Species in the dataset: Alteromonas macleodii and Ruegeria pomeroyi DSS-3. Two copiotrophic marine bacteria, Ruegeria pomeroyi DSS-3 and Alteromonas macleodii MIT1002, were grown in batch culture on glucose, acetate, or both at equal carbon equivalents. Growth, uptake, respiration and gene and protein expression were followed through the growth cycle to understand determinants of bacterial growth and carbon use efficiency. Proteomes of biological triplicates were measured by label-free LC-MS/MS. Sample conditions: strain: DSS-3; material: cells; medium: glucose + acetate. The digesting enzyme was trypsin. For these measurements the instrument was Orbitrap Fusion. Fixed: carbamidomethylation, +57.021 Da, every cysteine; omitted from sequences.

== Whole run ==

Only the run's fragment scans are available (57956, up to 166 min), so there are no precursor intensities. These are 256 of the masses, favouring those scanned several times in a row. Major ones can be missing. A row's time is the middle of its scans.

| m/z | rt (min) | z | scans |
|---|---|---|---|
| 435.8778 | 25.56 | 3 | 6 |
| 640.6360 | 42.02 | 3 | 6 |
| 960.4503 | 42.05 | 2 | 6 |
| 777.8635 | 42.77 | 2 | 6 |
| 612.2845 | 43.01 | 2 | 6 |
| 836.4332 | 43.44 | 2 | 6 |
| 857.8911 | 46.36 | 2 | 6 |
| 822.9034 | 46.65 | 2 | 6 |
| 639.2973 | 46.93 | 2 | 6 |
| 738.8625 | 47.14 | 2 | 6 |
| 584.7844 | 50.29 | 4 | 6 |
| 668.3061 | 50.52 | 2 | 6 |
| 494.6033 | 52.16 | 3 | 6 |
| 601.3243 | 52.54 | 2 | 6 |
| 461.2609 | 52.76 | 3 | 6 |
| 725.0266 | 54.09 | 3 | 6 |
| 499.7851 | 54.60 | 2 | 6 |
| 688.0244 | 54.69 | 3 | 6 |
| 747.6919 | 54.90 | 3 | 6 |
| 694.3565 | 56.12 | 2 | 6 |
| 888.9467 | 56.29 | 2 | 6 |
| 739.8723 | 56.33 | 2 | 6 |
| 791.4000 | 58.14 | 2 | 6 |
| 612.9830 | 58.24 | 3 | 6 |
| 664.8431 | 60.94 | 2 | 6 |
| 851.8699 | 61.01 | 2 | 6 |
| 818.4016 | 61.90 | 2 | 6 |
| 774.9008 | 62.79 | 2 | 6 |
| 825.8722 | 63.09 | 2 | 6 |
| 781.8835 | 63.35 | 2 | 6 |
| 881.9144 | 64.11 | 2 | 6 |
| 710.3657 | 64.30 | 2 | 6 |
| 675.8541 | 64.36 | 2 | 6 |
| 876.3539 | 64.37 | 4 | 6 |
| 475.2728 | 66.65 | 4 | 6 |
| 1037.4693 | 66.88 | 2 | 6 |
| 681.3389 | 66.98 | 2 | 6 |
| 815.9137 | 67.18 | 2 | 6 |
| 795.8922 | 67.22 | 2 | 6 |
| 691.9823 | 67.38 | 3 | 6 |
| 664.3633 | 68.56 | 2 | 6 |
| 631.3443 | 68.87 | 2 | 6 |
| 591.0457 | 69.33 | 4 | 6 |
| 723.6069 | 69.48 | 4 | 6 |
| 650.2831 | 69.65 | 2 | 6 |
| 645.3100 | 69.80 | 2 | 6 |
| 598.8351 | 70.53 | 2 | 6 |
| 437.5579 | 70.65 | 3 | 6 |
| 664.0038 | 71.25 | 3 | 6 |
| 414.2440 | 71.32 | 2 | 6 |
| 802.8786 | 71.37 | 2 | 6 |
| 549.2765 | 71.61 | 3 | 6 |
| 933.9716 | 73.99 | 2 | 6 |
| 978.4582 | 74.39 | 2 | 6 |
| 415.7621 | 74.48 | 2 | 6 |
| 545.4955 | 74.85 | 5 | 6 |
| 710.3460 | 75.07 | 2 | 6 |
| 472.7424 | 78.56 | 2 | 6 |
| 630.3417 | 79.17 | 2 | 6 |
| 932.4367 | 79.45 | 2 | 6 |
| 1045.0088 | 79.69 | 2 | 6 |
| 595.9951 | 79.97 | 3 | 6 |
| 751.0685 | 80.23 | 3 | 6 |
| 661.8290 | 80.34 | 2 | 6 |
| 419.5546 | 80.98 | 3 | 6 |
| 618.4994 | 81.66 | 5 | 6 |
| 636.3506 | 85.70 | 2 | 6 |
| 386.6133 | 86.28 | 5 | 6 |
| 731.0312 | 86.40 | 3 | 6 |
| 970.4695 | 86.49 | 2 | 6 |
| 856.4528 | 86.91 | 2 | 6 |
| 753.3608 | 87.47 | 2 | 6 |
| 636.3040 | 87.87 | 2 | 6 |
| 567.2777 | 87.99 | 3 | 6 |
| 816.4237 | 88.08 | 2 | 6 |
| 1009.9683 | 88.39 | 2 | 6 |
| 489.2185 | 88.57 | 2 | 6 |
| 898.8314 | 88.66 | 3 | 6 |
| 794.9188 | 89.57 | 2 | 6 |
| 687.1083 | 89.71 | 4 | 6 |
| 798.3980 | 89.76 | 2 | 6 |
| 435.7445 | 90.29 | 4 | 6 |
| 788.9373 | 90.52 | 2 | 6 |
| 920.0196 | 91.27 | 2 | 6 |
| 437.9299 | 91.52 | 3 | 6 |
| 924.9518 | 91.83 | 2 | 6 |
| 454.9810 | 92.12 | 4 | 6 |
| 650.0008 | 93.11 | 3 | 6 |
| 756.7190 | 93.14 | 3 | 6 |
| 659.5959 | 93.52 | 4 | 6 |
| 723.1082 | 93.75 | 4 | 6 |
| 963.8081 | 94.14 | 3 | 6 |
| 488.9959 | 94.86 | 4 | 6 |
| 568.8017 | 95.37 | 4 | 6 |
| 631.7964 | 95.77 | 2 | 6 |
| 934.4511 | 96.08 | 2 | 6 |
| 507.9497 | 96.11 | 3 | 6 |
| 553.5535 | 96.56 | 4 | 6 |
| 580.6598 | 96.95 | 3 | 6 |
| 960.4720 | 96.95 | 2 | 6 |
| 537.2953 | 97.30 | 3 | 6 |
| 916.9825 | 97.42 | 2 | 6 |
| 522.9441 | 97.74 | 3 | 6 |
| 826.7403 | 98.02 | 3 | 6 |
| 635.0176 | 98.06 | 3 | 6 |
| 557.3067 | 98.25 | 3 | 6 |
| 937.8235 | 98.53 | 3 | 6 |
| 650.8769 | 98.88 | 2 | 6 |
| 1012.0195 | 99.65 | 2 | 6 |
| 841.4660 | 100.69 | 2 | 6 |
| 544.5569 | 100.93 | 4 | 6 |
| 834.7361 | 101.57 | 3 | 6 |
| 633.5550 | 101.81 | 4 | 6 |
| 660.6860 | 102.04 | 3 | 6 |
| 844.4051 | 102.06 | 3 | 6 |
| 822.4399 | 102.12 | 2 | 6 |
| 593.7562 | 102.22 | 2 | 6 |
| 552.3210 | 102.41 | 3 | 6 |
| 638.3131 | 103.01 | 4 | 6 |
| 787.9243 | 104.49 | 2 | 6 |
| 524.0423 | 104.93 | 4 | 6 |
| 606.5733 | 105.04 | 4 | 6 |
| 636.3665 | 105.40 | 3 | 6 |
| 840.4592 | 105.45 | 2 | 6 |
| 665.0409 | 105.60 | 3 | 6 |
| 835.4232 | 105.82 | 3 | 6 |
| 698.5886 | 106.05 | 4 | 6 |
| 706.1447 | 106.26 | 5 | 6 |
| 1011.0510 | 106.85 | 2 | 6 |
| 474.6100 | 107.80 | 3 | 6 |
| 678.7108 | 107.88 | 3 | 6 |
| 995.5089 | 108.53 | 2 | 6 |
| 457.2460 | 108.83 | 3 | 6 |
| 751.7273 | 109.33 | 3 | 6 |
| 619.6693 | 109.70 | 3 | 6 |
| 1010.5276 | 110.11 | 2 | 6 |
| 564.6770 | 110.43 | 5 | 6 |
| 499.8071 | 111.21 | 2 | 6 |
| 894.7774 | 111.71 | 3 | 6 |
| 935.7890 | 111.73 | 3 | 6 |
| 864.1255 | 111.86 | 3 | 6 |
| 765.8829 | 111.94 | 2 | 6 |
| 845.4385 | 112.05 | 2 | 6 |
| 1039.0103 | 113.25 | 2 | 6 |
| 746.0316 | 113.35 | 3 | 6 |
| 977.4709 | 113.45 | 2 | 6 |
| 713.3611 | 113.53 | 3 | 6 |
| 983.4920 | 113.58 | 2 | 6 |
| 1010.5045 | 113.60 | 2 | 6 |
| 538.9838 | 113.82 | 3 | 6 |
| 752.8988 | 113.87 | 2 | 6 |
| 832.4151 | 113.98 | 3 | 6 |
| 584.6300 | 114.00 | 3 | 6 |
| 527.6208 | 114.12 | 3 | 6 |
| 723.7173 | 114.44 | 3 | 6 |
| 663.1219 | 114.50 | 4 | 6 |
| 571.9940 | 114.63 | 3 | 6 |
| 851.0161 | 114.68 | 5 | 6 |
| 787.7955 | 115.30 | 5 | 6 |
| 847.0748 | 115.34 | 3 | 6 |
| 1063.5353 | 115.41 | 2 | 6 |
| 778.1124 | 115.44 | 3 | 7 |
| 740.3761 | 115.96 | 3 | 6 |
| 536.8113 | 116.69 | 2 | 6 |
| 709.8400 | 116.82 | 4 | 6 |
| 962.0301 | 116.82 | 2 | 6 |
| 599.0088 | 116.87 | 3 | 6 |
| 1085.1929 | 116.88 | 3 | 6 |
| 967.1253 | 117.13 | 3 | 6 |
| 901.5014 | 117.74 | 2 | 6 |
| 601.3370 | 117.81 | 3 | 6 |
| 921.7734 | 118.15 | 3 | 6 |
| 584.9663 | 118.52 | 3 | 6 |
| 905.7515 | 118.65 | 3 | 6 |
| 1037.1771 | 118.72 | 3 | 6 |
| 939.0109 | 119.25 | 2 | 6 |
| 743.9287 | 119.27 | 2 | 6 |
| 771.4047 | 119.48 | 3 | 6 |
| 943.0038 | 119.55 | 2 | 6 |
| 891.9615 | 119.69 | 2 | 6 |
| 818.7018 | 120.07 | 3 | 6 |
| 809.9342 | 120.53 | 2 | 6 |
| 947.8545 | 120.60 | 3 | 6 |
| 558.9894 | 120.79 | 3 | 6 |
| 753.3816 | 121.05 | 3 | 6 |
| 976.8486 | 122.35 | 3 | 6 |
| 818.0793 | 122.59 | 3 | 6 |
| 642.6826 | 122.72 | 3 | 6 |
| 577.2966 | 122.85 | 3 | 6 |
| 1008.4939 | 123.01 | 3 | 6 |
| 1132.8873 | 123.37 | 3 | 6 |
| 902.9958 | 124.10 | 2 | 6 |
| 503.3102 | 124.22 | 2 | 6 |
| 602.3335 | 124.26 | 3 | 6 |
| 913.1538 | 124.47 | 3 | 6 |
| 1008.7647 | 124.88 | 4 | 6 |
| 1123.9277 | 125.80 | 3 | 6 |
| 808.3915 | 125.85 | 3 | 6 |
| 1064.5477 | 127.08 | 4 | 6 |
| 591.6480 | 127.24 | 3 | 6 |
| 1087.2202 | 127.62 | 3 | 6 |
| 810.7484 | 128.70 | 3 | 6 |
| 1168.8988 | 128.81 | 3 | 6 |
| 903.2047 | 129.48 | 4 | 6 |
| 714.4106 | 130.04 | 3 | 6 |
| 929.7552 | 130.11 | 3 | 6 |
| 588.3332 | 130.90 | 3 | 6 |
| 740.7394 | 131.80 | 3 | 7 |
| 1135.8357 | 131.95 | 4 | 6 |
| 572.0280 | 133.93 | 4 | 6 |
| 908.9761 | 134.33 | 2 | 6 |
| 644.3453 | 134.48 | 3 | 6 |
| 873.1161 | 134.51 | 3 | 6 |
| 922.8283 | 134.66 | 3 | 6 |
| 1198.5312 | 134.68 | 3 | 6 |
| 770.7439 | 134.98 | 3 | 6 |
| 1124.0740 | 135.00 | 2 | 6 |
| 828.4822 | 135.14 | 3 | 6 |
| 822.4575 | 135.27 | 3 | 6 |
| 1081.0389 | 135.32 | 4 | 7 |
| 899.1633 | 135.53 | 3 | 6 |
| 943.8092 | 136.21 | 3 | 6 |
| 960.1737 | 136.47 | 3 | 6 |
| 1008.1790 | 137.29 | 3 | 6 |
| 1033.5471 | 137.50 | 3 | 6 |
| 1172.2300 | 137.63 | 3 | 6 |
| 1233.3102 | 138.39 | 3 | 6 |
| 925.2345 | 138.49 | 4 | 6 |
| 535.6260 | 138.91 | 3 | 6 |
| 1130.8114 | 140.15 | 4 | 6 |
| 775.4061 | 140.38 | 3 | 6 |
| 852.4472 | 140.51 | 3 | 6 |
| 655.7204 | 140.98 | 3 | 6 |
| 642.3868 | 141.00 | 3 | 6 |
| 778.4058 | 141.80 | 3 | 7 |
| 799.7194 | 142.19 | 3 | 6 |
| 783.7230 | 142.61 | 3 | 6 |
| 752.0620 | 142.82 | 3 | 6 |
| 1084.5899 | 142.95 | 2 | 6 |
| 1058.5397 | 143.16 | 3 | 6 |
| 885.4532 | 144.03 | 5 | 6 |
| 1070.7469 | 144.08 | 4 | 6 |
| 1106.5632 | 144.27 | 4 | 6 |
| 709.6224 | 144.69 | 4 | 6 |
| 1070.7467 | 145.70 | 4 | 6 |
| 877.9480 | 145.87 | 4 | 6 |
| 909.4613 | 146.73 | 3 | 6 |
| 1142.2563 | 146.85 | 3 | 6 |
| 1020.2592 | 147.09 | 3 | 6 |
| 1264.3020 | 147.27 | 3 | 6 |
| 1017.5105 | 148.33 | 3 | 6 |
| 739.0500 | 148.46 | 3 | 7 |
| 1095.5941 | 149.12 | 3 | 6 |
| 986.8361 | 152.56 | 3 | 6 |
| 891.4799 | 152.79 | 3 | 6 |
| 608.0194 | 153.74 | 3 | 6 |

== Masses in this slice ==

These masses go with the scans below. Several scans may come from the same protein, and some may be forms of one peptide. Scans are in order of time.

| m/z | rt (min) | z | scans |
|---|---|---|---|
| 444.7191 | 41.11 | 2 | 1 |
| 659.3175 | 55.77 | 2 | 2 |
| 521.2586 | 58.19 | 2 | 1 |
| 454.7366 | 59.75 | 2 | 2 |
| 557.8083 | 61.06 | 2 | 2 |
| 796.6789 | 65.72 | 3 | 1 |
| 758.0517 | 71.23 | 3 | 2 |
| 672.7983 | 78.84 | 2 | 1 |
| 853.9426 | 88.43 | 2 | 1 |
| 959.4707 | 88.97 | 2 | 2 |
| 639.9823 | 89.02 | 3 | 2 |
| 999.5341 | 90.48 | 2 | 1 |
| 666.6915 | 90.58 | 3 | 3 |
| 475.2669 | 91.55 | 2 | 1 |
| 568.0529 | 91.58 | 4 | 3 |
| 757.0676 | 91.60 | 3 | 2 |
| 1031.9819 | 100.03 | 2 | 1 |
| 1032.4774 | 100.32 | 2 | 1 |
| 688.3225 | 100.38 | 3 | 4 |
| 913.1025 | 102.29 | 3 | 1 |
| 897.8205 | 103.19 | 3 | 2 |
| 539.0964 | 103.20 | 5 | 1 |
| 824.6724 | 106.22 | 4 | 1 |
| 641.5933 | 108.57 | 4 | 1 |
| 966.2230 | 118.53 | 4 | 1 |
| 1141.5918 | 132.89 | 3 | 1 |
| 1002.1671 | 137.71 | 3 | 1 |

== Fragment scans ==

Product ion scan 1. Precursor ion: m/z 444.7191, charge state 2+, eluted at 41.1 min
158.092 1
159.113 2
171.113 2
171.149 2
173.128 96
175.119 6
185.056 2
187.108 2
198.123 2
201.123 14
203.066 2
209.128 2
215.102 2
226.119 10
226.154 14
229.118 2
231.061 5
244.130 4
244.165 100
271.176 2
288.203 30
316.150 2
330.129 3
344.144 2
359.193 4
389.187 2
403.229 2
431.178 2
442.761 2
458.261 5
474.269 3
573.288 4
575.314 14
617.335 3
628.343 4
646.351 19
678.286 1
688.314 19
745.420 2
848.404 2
Sequence: SLDDVDPK - very high
Identified fragments:
* 244.165 = y2
* 173.128 = a2
* 688.314 = y6
* 201.123 = b2
* 226.154 = y2-H2O
* 231.061 = internal DD
* 458.261 = y4
* 359.193 = y3
* 573.288 = y5
* 330.129 = internal DDV
* 316.150 = b3
* 229.118 = internal LD
* 431.178 = b4
* 215.102 = internal DV
* 203.066 = internal DD-CO
* 187.108 = internal DV-CO
* 344.144 = internal LDD
Further peaks fit a co-eluting peptide: GSVATADLR (2+), giving y1 175.119, b3 244.130, y2 288.203, y3 403.229, y4 474.269, y5 575.314, y6 646.351, y7 745.420

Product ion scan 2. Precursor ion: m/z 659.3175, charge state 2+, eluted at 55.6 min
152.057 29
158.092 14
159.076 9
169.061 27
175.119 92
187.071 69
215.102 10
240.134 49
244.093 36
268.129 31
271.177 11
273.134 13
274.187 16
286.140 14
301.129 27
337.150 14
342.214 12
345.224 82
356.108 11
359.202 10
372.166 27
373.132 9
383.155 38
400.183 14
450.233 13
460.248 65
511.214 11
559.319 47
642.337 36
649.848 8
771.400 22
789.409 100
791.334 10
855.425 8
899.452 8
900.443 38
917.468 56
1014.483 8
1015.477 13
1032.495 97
Sequence: EGVDQETVDAVR - very high
Identified fragments:
* 789.409 = y7
* 1032.495 = y9
* 175.119 = y1
* 345.224 = y3
* 187.071 = b2
* 460.248 = y4
* 917.468 = y8
* 559.319 = y5
* 383.155 = b4-H2O
* 900.443 = y8-NH3
* 244.093 = internal DQ
* 268.129 = b3-H2O
* 169.061 = b2-H2O
* 771.400 = y7-H2O
* 274.187 = y2
* 286.140 = b3
* 400.183 = internal GVDQ
* 158.092 = y1-NH3
* 450.233 = y8-H2O++
* 1015.477 = y9-NH3
* 511.214 = b5-H2O
* 215.102 = internal VD
* 373.132 = internal DQE
* 159.076 = a2
* 899.452 = y8-H2O
* 1014.483 = y9-H2O

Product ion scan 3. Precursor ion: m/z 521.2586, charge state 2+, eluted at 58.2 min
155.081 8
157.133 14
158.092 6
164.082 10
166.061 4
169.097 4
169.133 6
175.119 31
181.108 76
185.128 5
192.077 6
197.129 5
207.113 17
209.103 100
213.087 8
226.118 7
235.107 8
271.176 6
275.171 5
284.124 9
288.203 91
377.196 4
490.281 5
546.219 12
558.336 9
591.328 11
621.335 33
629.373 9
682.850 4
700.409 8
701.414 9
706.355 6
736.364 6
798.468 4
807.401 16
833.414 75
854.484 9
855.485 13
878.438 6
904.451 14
Sequence: HAPDAFDLR - very high
Identified fragments:
* 209.103 = b2
* 288.203 = y2
* 181.108 = a2
* 833.414 = y7
* 621.335 = y5
* 175.119 = y1
* 904.451 = y8
* 546.219 = internal PDAFD
* 284.124 = internal APD
* 213.087 = internal PD
* 158.092 = y1-NH3
* 736.364 = y6
* 271.176 = y2-NH3
* 169.097 = internal AP
Further peaks fit a co-eluting peptide: AIGPAAAQLAR (2+), giving b2 185.128, y5 558.336, y6 629.373, y7 700.409, y9 854.484

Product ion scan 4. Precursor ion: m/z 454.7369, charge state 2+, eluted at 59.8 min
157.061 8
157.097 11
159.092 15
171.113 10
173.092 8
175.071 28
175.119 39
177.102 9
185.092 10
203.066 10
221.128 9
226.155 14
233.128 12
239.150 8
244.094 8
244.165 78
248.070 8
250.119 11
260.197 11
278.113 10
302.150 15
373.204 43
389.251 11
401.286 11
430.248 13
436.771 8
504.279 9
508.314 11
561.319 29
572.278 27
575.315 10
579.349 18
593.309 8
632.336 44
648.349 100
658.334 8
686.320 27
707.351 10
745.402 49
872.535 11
Sequence: YPSCILR - very high
Identified fragments:
* 648.349 = y5
* 745.402 = y6
* 373.204 = y6++
* 175.119 = y1
* 561.319 = y4
* 233.128 = a2
* 401.286 = y3

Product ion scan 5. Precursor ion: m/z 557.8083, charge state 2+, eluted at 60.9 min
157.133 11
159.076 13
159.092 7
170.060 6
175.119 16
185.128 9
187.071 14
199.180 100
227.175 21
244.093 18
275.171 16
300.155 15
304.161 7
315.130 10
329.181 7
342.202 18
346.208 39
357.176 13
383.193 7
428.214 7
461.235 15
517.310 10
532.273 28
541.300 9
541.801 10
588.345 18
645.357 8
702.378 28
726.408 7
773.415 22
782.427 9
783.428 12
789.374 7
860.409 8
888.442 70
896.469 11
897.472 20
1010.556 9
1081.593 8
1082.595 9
Sequence: LIDAGIADAGAK - very high
Identified fragments:
* 199.180 = a2
* 888.442 = y10
* 346.208 = y4
* 532.273 = y6
* 702.378 = y8
* 773.415 = y9
* 227.175 = b2
* 897.472 = b10
* 244.093 = internal DAG
* 342.202 = b3
* 275.171 = y3
* 300.155 = internal IDA
* 461.235 = y5
* 187.071 = internal DA
* 357.176 = internal IDAG
* 159.076 = internal DA-CO
* 157.133 = internal IA-CO
* 315.130 = internal ADAG
* 185.128 = internal IA
* 645.357 = y7
* 329.181 = y4-NH3

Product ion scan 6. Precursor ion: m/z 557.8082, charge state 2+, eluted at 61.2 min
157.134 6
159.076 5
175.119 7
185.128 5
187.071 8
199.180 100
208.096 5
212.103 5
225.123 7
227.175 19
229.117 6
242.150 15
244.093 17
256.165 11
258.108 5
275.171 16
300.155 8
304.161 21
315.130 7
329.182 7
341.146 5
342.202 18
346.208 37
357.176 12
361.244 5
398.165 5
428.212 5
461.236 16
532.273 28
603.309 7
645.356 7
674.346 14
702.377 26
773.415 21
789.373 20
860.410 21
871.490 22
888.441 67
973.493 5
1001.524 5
Same precursor as scan 5 and at about the same time. Shared peaks include scan 5's y3, y4, y5, y6, y7, y8, y9 and y10.
Sequence: LIDAGIADAGAK - very high
Identified fragments:
* 199.180 = a2
* 888.441 = y10
* 346.208 = y4
* 532.273 = y6
* 702.377 = y8
* 773.415 = y9
* 227.175 = b2
* 342.202 = b3
* 244.093 = internal DAG
* 275.171 = y3
* 461.236 = y5
* 242.150 = internal AGI
* 357.176 = internal IDAG
* 300.155 = internal IDA
* 187.071 = internal DA
* 329.182 = y4-NH3
* 645.356 = y7
* 315.130 = internal ADAG
* 157.134 = internal IA-CO
* 229.117 = internal ID
* 1001.524 = y11
* 185.128 = internal IA
* 159.076 = internal DA-CO
* 258.108 = internal ADA

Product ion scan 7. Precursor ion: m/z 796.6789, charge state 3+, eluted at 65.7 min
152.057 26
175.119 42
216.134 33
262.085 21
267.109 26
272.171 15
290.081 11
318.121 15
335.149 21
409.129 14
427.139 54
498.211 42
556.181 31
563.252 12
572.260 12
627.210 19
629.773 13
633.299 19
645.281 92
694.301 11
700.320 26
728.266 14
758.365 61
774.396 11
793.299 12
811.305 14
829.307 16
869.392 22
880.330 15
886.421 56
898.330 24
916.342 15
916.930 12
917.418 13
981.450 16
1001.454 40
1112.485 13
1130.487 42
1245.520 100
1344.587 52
Sequence: CEHEATTSKVDEDQLFYCR - very high
Identified fragments:
* 1245.520 = y9
* 645.281 = y4
* 758.365 = y5
* 886.421 = y6
* 427.139 = b3
* 1344.587 = y10
* 498.211 = y3
* 175.119 = y1
* 1130.487 = y8
* 1001.454 = y7
* 216.134 = internal SK
* 556.181 = b4
* 267.109 = internal EH
* 700.320 = y17+++
* 898.330 = b8-H2O
* 869.392 = y6-NH3
* 262.085 = a2
* 335.149 = y2
* 627.210 = b5
* 829.307 = b7
* 981.450 = y16++
* 318.121 = y2-NH3
* 916.342 = b8
* 409.129 = b3-H2O
* 811.305 = b7-H2O
* 728.266 = b6
* 629.773 = b11++
* 1112.485 = y8-H2O
* 572.260 = b10++
* 563.252 = b10-H2O++
* 916.930 = y15++
* 290.081 = b2
* 694.301 = b12++

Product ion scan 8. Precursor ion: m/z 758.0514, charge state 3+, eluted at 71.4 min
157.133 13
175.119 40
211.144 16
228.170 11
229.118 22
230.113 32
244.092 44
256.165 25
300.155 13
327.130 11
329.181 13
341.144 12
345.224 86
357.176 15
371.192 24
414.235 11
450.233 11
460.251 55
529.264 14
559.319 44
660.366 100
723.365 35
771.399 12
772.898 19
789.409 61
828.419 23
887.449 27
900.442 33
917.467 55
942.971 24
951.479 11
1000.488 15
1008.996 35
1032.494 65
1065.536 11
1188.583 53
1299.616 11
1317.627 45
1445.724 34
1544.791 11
Compared with scan 2, the neutral mass is about 954.51 Da heavier. The peaks in common include that scan's y1, y3, y4, y5, y7, y8 and y9.
Sequence: AALDQTQVKEGVDQETVDAVR - very high
Identified fragments:
* 660.366 = y6
* 345.224 = y3
* 1032.494 = y9
* 789.409 = y7
* 460.251 = y4
* 917.467 = y8
* 1188.583 = y11
* 1317.627 = y12
* 559.319 = y5
* 244.092 = internal DQ
* 175.119 = y1
* 723.365 = y13++
* 1008.996 = y18++
* 1445.724 = y13
* 900.442 = y8-NH3
* 230.113 = internal QT
* 887.449 = y16++
* 256.165 = b3
* 942.971 = y17-NH3++
* 371.192 = b4
* 828.419 = y15-NH3++
* 229.118 = internal LD
* 772.898 = y14++
* 1000.488 = y18-NH3++
* 357.176 = internal LDQ
* 300.155 = internal ALD
* 329.181 = internal TQV
* 771.399 = y7-H2O
* 951.479 = y17++
* 228.170 = a3
* 414.235 = internal VKEG
* 1299.616 = y12-H2O
* 1544.791 = y14
* 450.233 = y8-H2O++
* 1065.536 = y19++

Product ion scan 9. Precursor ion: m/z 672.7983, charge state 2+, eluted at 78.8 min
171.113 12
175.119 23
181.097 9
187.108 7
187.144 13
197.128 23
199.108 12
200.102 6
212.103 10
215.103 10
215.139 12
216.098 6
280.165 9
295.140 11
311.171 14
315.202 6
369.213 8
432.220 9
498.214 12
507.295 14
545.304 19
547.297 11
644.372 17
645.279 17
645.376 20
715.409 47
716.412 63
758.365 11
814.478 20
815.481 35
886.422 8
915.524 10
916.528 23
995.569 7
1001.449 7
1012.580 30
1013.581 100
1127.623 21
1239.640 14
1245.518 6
Against scan 7, this peptide measures about 1043.43 Da lighter. Shared peaks include scan 7's y1, y3, y4, y5, y6, y7 and y9.
Sequence: VDEDQLFYCR - high
Identified fragments:
* 175.119 = y1
* 645.279 = y4
* 498.214 = y3
* 758.365 = y5
* 215.103 = b2
* 886.422 = y6
* 1001.449 = y7
* 187.108 = a2
* 1245.518 = y9

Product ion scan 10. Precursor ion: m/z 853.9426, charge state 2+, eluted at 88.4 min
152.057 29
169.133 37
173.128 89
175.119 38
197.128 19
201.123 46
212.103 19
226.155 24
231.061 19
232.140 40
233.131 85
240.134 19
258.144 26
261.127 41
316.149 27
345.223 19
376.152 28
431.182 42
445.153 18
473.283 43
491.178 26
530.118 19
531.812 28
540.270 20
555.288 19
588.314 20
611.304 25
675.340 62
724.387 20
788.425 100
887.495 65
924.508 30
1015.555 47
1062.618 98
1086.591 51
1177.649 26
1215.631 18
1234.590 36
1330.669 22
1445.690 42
Relative to scan 1, the neutral mass is about 818.45 Da heavier. The peaks in common include scan 1's b2, b3 and b4. Shifted by that mass: that scan's y2 to 1062.618 (y9 here), y3 to 1177.649 (y10 here).
Sequence: SLDDVDPKLLATYEK - very high
Identified fragments:
* 1062.618 = y9
* 173.128 = a2
* 201.123 = b2
* 431.182 = b4
* 531.812 = y9++
* 316.149 = b3
* 1177.649 = y10
* 258.144 = y2-H2O
* 611.304 = y5
* 724.387 = y6
* 540.270 = y4
* 445.153 = internal DDVD

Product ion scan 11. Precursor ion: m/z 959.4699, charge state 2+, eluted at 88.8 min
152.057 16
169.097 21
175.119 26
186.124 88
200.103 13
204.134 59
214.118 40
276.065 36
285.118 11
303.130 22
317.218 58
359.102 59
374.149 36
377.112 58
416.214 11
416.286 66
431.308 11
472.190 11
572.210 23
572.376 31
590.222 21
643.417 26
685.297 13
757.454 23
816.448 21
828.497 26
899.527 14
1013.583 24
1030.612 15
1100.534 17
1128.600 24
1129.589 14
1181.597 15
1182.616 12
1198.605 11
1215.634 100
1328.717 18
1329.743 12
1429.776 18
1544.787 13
Sequence: NVCDTISDNAANAGVVLGK - very high
Identified fragments:
* 1215.634 = y13
* 186.124 = a2
* 416.286 = y4
* 204.134 = y2
* 359.102 = internal CDT-H2O
* 317.218 = y3
* 377.112 = internal CDT
* 214.118 = b2
* 374.149 = b3
* 276.065 = internal CD
* 572.376 = y6
* 643.417 = y7
* 828.497 = y9
* 1013.583 = y11
* 1128.600 = y12
* 757.454 = y8
* 572.210 = b5-H2O
* 590.222 = b5
* 1328.717 = y14
* 1429.776 = y15
* 899.527 = y10
* 1544.787 = y16
* 685.297 = b6-H2O
* 1198.605 = y13-NH3

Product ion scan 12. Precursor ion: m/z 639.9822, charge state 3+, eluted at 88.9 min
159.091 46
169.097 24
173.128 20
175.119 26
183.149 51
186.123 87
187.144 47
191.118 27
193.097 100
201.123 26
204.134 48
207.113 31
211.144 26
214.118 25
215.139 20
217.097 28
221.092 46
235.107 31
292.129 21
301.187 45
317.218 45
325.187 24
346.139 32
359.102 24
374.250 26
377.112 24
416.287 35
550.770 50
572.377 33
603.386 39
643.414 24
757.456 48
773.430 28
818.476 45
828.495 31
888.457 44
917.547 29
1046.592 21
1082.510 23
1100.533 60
The same neutral mass as scan 11, at another charge and at about the same time. The peaks in common include scan 11's b2, y2, y3, y4, y6, y7, y8 and y9.
Sequence: NVCDTISDNAANAGVVLGK - high
Identified fragments:
* 186.123 = a2
* 757.456 = y8
* 204.134 = y2
* 317.218 = y3
* 416.287 = y4
* 572.377 = y6
* 828.495 = y9
* 214.118 = b2
* 359.102 = internal CDT-H2O
* 643.414 = y7
* 377.112 = internal CDT

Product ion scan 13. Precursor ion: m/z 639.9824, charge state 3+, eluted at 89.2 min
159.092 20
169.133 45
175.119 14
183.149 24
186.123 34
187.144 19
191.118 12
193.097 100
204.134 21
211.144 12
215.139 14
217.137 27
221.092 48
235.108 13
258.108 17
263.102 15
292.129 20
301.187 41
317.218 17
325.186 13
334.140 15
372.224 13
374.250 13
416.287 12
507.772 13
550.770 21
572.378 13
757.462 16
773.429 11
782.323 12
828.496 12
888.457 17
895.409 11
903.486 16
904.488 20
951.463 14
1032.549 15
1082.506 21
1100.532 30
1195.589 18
Same neutral mass as scan 11, at another charge and at about the same time. Shared peaks include scan 11's y2, y3, y4, y6, y8 and y9.
Sequence: NVCDTISDNAANAGVVLGK - high
Identified fragments:
* 186.123 = a2
* 204.134 = y2
* 317.218 = y3
* 757.462 = y8
* 572.378 = y6
* 828.496 = y9
* 416.287 = y4

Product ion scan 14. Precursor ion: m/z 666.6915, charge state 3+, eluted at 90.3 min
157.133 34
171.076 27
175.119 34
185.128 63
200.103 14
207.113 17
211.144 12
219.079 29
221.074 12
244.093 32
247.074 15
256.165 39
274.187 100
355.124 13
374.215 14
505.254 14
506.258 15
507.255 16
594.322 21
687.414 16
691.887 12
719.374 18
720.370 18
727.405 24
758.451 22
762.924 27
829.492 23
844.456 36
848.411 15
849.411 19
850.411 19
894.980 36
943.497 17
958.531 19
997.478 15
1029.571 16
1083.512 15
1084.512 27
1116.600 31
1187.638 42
Sequence: LAAAQDQIASAEAAAVKDVR - very high
Identified fragments:
* 274.187 = y2
* 185.128 = b2
* 1187.638 = y12
* 256.165 = b3
* 175.119 = y1
* 157.133 = a2
* 244.093 = internal QD
* 1116.600 = y11
* 829.492 = y8
* 758.451 = y7
* 594.322 = y12++
* 958.531 = y9
* 687.414 = y6
* 1029.571 = y10
* 200.103 = internal AQ

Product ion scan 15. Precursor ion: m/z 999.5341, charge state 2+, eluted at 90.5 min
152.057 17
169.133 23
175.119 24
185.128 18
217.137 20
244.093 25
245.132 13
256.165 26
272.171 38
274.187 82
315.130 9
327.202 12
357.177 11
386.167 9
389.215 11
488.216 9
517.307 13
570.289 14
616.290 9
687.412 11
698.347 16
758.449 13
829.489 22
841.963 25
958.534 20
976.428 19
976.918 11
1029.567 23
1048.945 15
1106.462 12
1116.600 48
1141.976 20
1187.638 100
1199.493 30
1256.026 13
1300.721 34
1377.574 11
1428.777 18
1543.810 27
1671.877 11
Same neutral mass as scan 14, in a different charge state and at about the same time. Shared peaks include that scan's y2, y6, y7, y8, y9, y10, y11 and y12.
Sequence: LAAAQDQIASAEAAAVKDVR - very high
Identified fragments:
* 1187.638 = y12
* 274.187 = y2
* 1116.600 = y11
* 1300.721 = y13
* 1543.810 = y15
* 256.165 = b3
* 244.093 = internal QD
* 175.119 = y1
* 1029.567 = y10
* 829.489 = y8
* 958.534 = y9
* 1428.777 = y14
* 185.128 = b2
* 698.347 = b7
* 570.289 = b6
* 517.307 = y4
* 758.449 = y7
* 327.202 = b4
* 1671.877 = y16
* 687.412 = y6
* 357.177 = internal DQI
* 389.215 = y3
* 386.167 = internal AAQD
* 315.130 = internal AQD

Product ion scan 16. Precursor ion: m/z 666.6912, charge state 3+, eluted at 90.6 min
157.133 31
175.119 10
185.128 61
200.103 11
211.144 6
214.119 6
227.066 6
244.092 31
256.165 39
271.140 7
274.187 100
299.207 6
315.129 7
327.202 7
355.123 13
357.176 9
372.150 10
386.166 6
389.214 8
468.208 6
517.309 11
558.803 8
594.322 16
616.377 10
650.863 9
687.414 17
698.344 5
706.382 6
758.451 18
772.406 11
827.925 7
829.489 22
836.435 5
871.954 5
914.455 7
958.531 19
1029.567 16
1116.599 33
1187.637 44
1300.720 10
The same precursor as scan 14 and at about the same time. Recurring here: that scan's y6, y7, y8, y9, y10, y11, y12 and y12++.
Sequence: LAAAQDQIASAEAAAVKDVR - very high
Identified fragments:
* 274.187 = y2
* 185.128 = b2
* 1187.637 = y12
* 256.165 = b3
* 1116.599 = y11
* 157.133 = a2
* 244.092 = internal QD
* 829.489 = y8
* 958.531 = y9
* 758.451 = y7
* 687.414 = y6
* 1029.567 = y10
* 594.322 = y12++
* 772.406 = y15++
* 517.309 = y4
* 200.103 = internal AQ
* 372.150 = internal QDQ
* 616.377 = y5
* 175.119 = y1
* 1300.720 = y13
* 357.176 = internal DQI
* 650.863 = y13++
* 389.214 = y3
* 558.803 = y11++
* 827.925 = y16-NH3++
* 327.202 = b4
* 315.129 = internal AQD
* 271.140 = internal AAQ
* 299.207 = a4
* 706.382 = y14-NH3++
* 386.166 = internal AAQD
* 214.119 = internal AAA
* 836.435 = y16++
* 871.954 = y17++
* 698.344 = b7

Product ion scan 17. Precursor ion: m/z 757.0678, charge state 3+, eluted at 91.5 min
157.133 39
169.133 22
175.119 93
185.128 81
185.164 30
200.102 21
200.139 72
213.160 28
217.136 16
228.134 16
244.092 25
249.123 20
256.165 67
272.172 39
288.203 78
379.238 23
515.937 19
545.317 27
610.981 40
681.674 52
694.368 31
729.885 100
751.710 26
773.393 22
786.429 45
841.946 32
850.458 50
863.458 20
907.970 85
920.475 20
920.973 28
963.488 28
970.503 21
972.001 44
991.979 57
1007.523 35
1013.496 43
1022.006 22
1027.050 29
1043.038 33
Compared with scan 15, the neutral mass is about 271.13 Da heavier. The peaks in common include scan 15's b2, b3 and y1. Moved by the same mass: scan 15's y2 to 545.317 (y4 here).
Sequence: LAAAQDQIASAEAAAVKDVRDR - high
Identified fragments:
* 729.885 = y14++
* 175.119 = y1
* 907.970 = y17++
* 185.128 = b2
* 256.165 = b3
* 850.458 = y16++
* 786.429 = y15++
* 972.001 = y18++
* 157.133 = a2
* 1007.523 = y19++
* 1043.038 = y20++
* 841.946 = y16-NH3++
* 694.368 = y13++
* 963.488 = y18-NH3++
* 545.317 = y4
* 244.092 = internal QD
* 200.102 = internal AQ

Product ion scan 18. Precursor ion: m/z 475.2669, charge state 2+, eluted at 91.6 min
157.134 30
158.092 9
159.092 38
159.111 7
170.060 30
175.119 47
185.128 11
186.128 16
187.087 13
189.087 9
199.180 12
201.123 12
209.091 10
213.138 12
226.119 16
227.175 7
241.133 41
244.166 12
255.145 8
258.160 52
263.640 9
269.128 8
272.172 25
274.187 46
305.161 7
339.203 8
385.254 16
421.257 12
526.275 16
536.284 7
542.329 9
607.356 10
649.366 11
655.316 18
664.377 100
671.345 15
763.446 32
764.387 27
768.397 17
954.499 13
Sequence: WVGALTFR - very high
Identified fragments:
* 664.377 = y6
* 258.160 = a2
* 175.119 = y1
* 159.092 = imm. W
* 763.446 = y7
* 607.356 = y5
* 158.092 = y1-NH3
* 305.161 = y2-NH3

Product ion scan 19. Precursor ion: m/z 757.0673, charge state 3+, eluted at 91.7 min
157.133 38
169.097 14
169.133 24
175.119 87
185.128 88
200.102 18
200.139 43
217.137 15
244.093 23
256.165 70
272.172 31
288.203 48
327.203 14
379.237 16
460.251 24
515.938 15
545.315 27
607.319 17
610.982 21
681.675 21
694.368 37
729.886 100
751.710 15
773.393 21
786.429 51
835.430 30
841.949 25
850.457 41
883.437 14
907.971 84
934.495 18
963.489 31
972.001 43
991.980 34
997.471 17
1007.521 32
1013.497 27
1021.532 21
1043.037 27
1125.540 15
The same precursor as scan 17 and at about the same time. The peaks in common include that scan's y13++, y14++, y15++, y16++, y17++, y18++, y19++ and y20++.
Sequence: LAAAQDQIASAEAAAVKDVRDR - high
Identified fragments:
* 729.886 = y14++
* 185.128 = b2
* 175.119 = y1
* 907.971 = y17++
* 256.165 = b3
* 786.429 = y15++
* 972.001 = y18++
* 850.457 = y16++
* 157.133 = a2
* 694.368 = y13++
* 1007.521 = y19++
* 963.489 = y18-NH3++
* 1043.037 = y20++
* 545.315 = y4
* 841.949 = y16-NH3++
* 244.093 = internal QD
* 200.102 = internal AQ
* 327.203 = b4

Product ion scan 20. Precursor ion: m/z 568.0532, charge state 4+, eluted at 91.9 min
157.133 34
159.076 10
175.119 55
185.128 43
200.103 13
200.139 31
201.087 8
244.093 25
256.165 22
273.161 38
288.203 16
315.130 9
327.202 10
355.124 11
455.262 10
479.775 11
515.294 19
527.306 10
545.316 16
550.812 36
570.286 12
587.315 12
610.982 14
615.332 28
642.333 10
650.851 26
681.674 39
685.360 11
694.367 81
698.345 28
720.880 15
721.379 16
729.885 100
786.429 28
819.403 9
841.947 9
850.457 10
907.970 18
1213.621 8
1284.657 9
Same neutral mass as scan 17, at another charge and at about the same time. Shared peaks include scan 17's b3, y1, y4, y13++, y14++, y15++, y16++ and y17++.
Sequence: LAAAQDQIASAEAAAVKDVRDR - very high
Identified fragments:
* 729.885 = y14++
* 694.367 = y13++
* 175.119 = y1
* 185.128 = b2
* 273.161 = y4++
* 550.812 = y10++
* 157.133 = a2
* 698.345 = b7
* 615.332 = y11++
* 786.429 = y15++
* 650.851 = y12++
* 244.093 = internal QD
* 256.165 = b3
* 515.294 = y9++
* 907.970 = y17++
* 545.316 = y4
* 721.379 = y14-NH3++
* 720.880 = y14-H2O++
* 200.103 = internal AQ
* 570.286 = b6
* 685.360 = y13-H2O++
* 479.775 = y8++
* 850.457 = y16++
* 642.333 = y5-H2O
* 455.262 = b5
* 527.306 = y4-H2O
* 159.076 = internal AS
* 327.202 = b4
* 841.947 = y16-NH3++
* 315.130 = internal AQD
* 201.087 = internal AE

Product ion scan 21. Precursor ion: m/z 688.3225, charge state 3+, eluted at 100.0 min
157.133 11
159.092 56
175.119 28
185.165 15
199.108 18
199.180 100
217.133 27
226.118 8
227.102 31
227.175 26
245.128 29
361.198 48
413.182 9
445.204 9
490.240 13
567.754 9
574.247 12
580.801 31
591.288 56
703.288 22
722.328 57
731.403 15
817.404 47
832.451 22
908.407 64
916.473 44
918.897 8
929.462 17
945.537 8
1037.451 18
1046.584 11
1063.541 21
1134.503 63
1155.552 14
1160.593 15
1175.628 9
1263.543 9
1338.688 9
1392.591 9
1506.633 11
Sequence: LISDKNEEPEWMTEWR - very high
Identified fragments:
* 199.180 = a2
* 908.407 = y6
* 1134.503 = y8
* 722.328 = y5
* 591.288 = y4
* 159.092 = imm. W
* 361.198 = y2
* 227.102 = internal EP
* 175.119 = y1
* 227.175 = b2
* 1037.451 = y7
* 199.108 = internal EP-CO
* 929.462 = b8
* 1155.552 = b10
* 490.240 = y3
* 1506.633 = y11
* 445.204 = internal SDKN
* 1392.591 = y10
* 413.182 = internal PEW
* 1263.543 = y9
* 567.754 = y8++
* 918.897 = y14++
Further peaks fit a co-eluting peptide: LAQGLLEYETLTGEEIKR (3+), giving y6 731.403, y7 832.451, y8 945.537, y9 1046.584, y10 1175.628, y11 1338.688

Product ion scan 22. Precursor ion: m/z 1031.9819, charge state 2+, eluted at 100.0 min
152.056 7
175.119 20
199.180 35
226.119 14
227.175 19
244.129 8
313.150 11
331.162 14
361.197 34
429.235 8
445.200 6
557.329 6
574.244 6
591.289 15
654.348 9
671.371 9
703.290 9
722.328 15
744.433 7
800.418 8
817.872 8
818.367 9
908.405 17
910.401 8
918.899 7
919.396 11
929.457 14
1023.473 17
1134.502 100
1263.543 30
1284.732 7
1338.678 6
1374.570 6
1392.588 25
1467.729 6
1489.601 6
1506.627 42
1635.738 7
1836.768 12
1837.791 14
Same neutral mass as scan 21, in a different charge state and at about the same time. The peaks in common include scan 21's y4, y5, y6, y8, y9, y10, y11 and y14++.
Sequence: LISDKNEEPEWMTEWR - very high
Identified fragments:
* 1134.502 = y8
* 1506.627 = y11
* 199.180 = a2
* 361.197 = y2
* 1263.543 = y9
* 1392.588 = y10
* 175.119 = y1
* 227.175 = b2
* 908.405 = y6
* 1023.473 = p-NH3++
* 722.328 = y5
* 591.289 = y4
* 331.162 = internal SDK
* 929.457 = b8
* 1836.768 = y14
* 313.150 = internal SDK-H2O
* 919.396 = y14++ isotope
* 818.367 = y12++ isotope
* 671.371 = b6
* 654.348 = b6-NH3
* 800.418 = b7
* 244.129 = internal DK
* 429.235 = b4
* 817.872 = y12++
* 918.899 = y14++
* 557.329 = b5
* 1489.601 = y11-NH3
* 1374.570 = y10-H2O

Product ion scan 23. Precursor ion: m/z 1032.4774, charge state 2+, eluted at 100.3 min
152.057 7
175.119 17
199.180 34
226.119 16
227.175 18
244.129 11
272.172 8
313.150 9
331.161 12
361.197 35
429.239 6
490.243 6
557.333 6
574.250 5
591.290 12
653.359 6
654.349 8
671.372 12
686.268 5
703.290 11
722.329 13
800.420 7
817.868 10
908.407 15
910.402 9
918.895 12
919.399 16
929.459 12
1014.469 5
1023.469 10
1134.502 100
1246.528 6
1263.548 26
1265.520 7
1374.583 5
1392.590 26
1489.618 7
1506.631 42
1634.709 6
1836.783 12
Sequence: LISDKNEEPEWMTEWR selected as M+1 - very high
Identified fragments:
* 1134.502 = y8
* 1506.631 = y11
* 361.197 = y2
* 199.180 = a2
* 1392.590 = y10
* 1263.548 = y9
* 227.175 = b2
* 175.119 = y1
* 919.399 = y14++ isotope
* 908.407 = y6
* 722.329 = y5
* 929.459 = b8
* 331.161 = internal SDK
* 591.290 = y4
* 1836.783 = y14
* 918.895 = y14++
* 671.372 = b6
* 244.129 = internal DK
* 1023.469 = p-NH3++
* 817.868 = y12++
* 313.150 = internal SDK-H2O
* 654.349 = b6-NH3
* 800.420 = b7
* 1489.618 = y11-NH3
* 429.239 = b4
* 1246.528 = y9-NH3
* 653.359 = b6-H2O
* 557.333 = b5
* 490.243 = y3
* 1374.583 = y10-H2O

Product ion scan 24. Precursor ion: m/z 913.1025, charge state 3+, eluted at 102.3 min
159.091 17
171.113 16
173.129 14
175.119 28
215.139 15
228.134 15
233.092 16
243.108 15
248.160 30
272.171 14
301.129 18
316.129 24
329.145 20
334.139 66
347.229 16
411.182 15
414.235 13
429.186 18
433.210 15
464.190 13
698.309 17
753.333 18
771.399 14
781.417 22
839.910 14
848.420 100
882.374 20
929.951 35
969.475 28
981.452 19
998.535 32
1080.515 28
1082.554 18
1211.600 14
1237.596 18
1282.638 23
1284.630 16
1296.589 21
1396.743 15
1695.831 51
Sequence: YSTVQNWYPGDENGKGGIYNFVTK - high
Identified fragments:
* 848.420 = y16++
* 334.139 = b3-H2O
* 1695.831 = y16
* 929.951 = y17++
* 998.535 = y9
* 248.160 = y2
* 301.129 = internal NW
* 429.186 = internal QNW
* 159.091 = imm. W
* 233.092 = b2-H2O
* 347.229 = y3
* 171.113 = internal GI
* 243.108 = internal QN
* 433.210 = b4-H2O
* 228.134 = internal VQ
* 839.910 = y16-NH3++
* 771.399 = y6
* 464.190 = internal NWY

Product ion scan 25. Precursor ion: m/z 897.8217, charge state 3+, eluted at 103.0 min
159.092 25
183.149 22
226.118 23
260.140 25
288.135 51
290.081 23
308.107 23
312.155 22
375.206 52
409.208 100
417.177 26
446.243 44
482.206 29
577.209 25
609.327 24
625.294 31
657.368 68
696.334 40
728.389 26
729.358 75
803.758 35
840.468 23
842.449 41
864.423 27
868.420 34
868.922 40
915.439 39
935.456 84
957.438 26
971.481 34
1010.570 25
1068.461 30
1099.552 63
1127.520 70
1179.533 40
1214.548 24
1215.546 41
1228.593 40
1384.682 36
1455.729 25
Sequence: LGIPLKEQMILAGVEGAENAPAEGRK - high
Identified fragments:
* 657.368 = y6
* 1099.552 = y11
* 842.449 = y8
* 1228.593 = y12
* 1384.682 = y14
* 1010.570 = b9
* 1455.729 = y15

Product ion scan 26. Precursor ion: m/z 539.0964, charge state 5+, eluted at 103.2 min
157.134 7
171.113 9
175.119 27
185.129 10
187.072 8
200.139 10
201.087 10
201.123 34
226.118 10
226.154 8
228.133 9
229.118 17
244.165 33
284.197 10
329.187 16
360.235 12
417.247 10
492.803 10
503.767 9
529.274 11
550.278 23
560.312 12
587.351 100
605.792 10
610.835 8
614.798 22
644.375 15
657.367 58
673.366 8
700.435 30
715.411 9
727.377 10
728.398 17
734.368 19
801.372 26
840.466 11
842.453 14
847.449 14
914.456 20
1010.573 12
The same neutral mass as scan 25, in a different charge state and at about the same time. The peaks in common include scan 25's b9, y6 and y8.
Sequence: LGIPLKEQMILAGVEGAENAPAEGRK - high
Identified fragments:
* 657.367 = y6
* 550.278 = y11++
* 614.798 = y12++
* 728.398 = y7
* 329.187 = y6++
* 842.453 = y8
* 560.312 = y5
* 360.235 = y3
* 1010.573 = b9
* 284.197 = b3
* 605.792 = y12-H2O++
* 727.377 = internal PLKEQM
* 171.113 = b2
* 228.133 = internal AGV

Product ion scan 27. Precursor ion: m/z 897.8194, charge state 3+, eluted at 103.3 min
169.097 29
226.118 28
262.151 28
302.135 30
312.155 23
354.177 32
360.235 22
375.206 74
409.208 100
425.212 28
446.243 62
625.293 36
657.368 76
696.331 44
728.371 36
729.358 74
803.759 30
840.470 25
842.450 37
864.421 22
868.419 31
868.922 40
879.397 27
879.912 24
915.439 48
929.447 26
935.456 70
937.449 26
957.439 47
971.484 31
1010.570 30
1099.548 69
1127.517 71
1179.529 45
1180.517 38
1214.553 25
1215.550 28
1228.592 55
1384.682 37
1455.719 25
The same precursor as scan 25 and at about the same time. The peaks in common include that scan's b9, y6, y8, y11, y12, y14 and y15.
Sequence: LGIPLKEQMILAGVEGAENAPAEGRK - high
Identified fragments:
* 657.368 = y6
* 1099.548 = y11
* 1228.592 = y12
* 842.450 = y8
* 1384.682 = y14
* 354.177 = internal NAPA
* 971.484 = y9
* 1010.570 = b9
* 1455.719 = y15
* 360.235 = y3

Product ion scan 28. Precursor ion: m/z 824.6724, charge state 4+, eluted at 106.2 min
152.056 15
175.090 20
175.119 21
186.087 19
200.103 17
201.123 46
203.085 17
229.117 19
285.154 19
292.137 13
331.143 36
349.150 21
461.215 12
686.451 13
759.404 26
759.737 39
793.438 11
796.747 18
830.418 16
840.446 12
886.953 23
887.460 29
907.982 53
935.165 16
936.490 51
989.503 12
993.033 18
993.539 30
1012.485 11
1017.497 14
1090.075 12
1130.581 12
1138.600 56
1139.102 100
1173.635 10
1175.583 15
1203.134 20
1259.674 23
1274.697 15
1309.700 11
Sequence: MAQYGQVIEPGHIVLSGSFIRPVECPPGTR - high
Identified fragments:
* 1139.102 = y21++ isotope
* 1138.600 = y21++
* 936.490 = y17++
* 759.737 = y21+++ isotope
* 331.143 = b3
* 993.539 = y18++ isotope
* 887.460 = y16++ isotope
* 759.404 = y21+++
* 886.953 = y16++
* 1259.674 = y23++
* 175.119 = y1
* 349.150 = internal QYG
* 1203.134 = y22++
* 175.090 = a2
* 285.154 = internal GQV
* 993.033 = y18++
* 203.085 = b2
* 830.418 = y15++
* 1090.075 = y20++
* 1012.485 = y9

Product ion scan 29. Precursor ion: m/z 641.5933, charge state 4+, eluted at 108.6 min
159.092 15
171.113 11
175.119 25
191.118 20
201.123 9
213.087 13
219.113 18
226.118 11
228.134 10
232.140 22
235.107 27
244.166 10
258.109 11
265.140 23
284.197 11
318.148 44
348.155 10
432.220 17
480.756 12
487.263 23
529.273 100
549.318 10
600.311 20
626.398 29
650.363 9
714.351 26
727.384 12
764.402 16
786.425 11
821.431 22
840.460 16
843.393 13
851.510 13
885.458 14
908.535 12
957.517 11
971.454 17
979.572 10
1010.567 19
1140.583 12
Compared with scan 27, the neutral mass is about 128.09 Da lighter. The peaks in common include scan 27's b9. Moved by the same mass: scan 27's y3 to 232.140 (y2 here), y6 to 529.273 (y5 here), y8 to 714.351 (y7 here), y9 to 843.393 (y8 here), y11 to 971.454 (y10 here).
Sequence: LGIPLKEQMILAGVEGAENAPAEGR - high
Identified fragments:
* 529.273 = y5
* 714.351 = y7
* 175.119 = y1
* 265.140 = y5++
* 232.140 = y2
* 600.311 = y6
* 1010.567 = b9
* 971.454 = y10
* 432.220 = y4
* 843.393 = y8
* 1140.583 = y22++
* 727.384 = internal PLKEQM
* 284.197 = b3
* 258.109 = internal EQ
* 171.113 = b2
* 228.134 = internal AGV

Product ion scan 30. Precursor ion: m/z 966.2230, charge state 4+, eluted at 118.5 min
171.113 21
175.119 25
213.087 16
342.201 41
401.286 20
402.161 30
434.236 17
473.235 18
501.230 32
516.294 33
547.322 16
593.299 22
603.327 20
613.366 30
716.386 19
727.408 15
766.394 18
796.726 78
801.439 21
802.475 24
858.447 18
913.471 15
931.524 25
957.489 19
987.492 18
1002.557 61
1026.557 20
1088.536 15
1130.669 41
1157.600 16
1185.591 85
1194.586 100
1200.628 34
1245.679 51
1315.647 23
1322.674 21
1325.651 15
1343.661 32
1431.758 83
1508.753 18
Sequence: no peptide assigned
Part of the spectrum fits: AGSDAVWDKAEAALLSATR (2+), giving y1 175.119, b5 402.161, y4 434.236, b6 501.230, y5 547.322, y8 802.475, y9 931.524, y10 1002.557, y12 1245.679, y13 1431.758

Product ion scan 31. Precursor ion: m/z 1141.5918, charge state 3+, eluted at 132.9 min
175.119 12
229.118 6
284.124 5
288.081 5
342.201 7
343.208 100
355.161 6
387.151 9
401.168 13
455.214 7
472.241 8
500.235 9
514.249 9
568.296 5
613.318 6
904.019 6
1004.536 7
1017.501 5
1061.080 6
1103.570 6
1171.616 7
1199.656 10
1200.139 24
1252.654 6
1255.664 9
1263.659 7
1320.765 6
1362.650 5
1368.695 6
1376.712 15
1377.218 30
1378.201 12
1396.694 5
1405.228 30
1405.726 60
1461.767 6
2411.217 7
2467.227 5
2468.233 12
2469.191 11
Sequence: unidentified

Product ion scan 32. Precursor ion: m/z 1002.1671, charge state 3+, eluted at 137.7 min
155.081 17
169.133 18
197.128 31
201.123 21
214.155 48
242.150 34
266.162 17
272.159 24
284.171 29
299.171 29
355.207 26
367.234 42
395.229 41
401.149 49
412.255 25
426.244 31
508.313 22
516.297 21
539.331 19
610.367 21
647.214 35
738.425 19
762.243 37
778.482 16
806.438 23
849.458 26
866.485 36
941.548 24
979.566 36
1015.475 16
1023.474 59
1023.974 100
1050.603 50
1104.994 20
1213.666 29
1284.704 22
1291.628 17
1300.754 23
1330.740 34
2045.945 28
Sequence: QIGLLSLAYPGMDMDDAYAIQQALAAHK - very high
Identified fragments:
* 1023.974 = y19++ isotope
* 1023.474 = y19++
* 1050.603 = y10
* 401.149 = internal PGMD
* 214.155 = a2
* 395.229 = b4-NH3
* 979.566 = y9
* 866.485 = y8
* 647.214 = internal PGMDMD
* 242.150 = b2
* 426.244 = y4
* 299.171 = b3
* 1213.666 = y11
* 284.171 = y2
* 2045.945 = y19
* 355.207 = y3
* 849.458 = y8-NH3
* 412.255 = b4
* 272.159 = internal SLA
* 941.548 = b9-H2O
* 508.313 = b5-NH3
* 1284.704 = y12
* 610.367 = y6
* 201.123 = internal LS
* 1104.994 = y20++
* 738.425 = y7
* 539.331 = y5
* 266.162 = y2-H2O
* 155.081 = internal PG
* 778.482 = b8-H2O

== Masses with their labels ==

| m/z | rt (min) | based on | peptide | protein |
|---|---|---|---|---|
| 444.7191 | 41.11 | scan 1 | SLDDVDPK | sufB |
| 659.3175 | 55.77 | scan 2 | EGVDQETVDAVR | sufB |
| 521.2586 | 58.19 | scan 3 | HAPDAFDLR | 2-oxo-hepta-3-ene-1,7-dioic acid hydratase, putative (Q5LLJ4) |
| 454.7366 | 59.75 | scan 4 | YPSCILR | sufB |
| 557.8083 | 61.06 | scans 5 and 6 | LIDAGIADAGAK | atpF |
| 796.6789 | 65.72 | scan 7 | CEHEATTSKVDEDQLFYCR | sufB |
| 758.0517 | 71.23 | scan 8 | AALDQTQVKEGVDQETVDAVR | sufB |
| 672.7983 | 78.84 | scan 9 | VDEDQLFYCR | sufB |
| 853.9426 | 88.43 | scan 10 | SLDDVDPKLLATYEK | sufB |
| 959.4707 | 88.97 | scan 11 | NVCDTISDNAANAGVVLGK | 2-oxo-hepta-3-ene-1,7-dioic acid hydratase, putative (Q5LLJ4) |
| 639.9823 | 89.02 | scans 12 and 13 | NVCDTISDNAANAGVVLGK | 2-oxo-hepta-3-ene-1,7-dioic acid hydratase, putative (Q5LLJ4) |
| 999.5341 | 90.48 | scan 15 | LAAAQDQIASAEAAAVKDVR | atpF |
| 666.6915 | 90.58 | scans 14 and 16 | LAAAQDQIASAEAAAVKDVR | atpF |
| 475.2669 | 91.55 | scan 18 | WVGALTFR | 2-oxo-hepta-3-ene-1,7-dioic acid hydratase, putative (Q5LLJ4) |
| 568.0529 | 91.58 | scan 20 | LAAAQDQIASAEAAAVKDVRDR | atpF |
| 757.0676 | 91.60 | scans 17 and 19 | LAAAQDQIASAEAAAVKDVRDR | atpF |
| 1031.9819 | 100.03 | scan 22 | LISDKNEEPEWMTEWR | sufB |
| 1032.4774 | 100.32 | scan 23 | LISDKNEEPEWMTEWR selected as M+1 | sufB |
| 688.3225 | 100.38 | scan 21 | LISDKNEEPEWMTEWR | sufB |
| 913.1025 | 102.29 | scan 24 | YSTVQNWYPGDENGKGGIYNFVTK | sufB |
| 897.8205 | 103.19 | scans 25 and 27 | LGIPLKEQMILAGVEGAENAPAEGRK | sufB |
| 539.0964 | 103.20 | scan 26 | LGIPLKEQMILAGVEGAENAPAEGRK | sufB |
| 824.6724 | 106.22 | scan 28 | MAQYGQVIEPGHIVLSGSFIRPVECPPGTR | 2-oxo-hepta-3-ene-1,7-dioic acid hydratase, putative (Q5LLJ4) |
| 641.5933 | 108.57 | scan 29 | LGIPLKEQMILAGVEGAENAPAEGR | sufB |
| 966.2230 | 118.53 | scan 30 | unknown | - |
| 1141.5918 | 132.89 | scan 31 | unknown | - |
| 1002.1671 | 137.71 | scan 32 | QIGLLSLAYPGMDMDDAYAIQQALAAHK | 2-oxo-hepta-3-ene-1,7-dioic acid hydratase, putative (Q5LLJ4) |

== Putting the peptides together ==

- Scans 1, 2, 4, 7, 8, 9, 10, 21, 22, 23, 24, 25, 26, 27 and 29: 11 peptides of FeS assembly protein SufB (sufB, Q5LRV0). These scans cover residues 2-22, 51-66, 109-149, 291-314, 340-346 and 442-460 of its 506 residues.
- Scans 3, 11, 12, 13, 18, 28 and 32: 5 peptides of 2-oxo-hepta-3-ene-1,7-dioic acid hydratase, putative (SPOA0024, Q5LLJ4). These scans cover residues 22-49, 156-174, 177-193 and 221-250 of its 266 residues.
- Scans 5, 6, 14, 15, 16, 17, 19 and 20: 3 peptides of ATP synthase subunit b (atpF, Q5LNH2). These scans cover residues 131-152 and 177-188 of its 190 residues.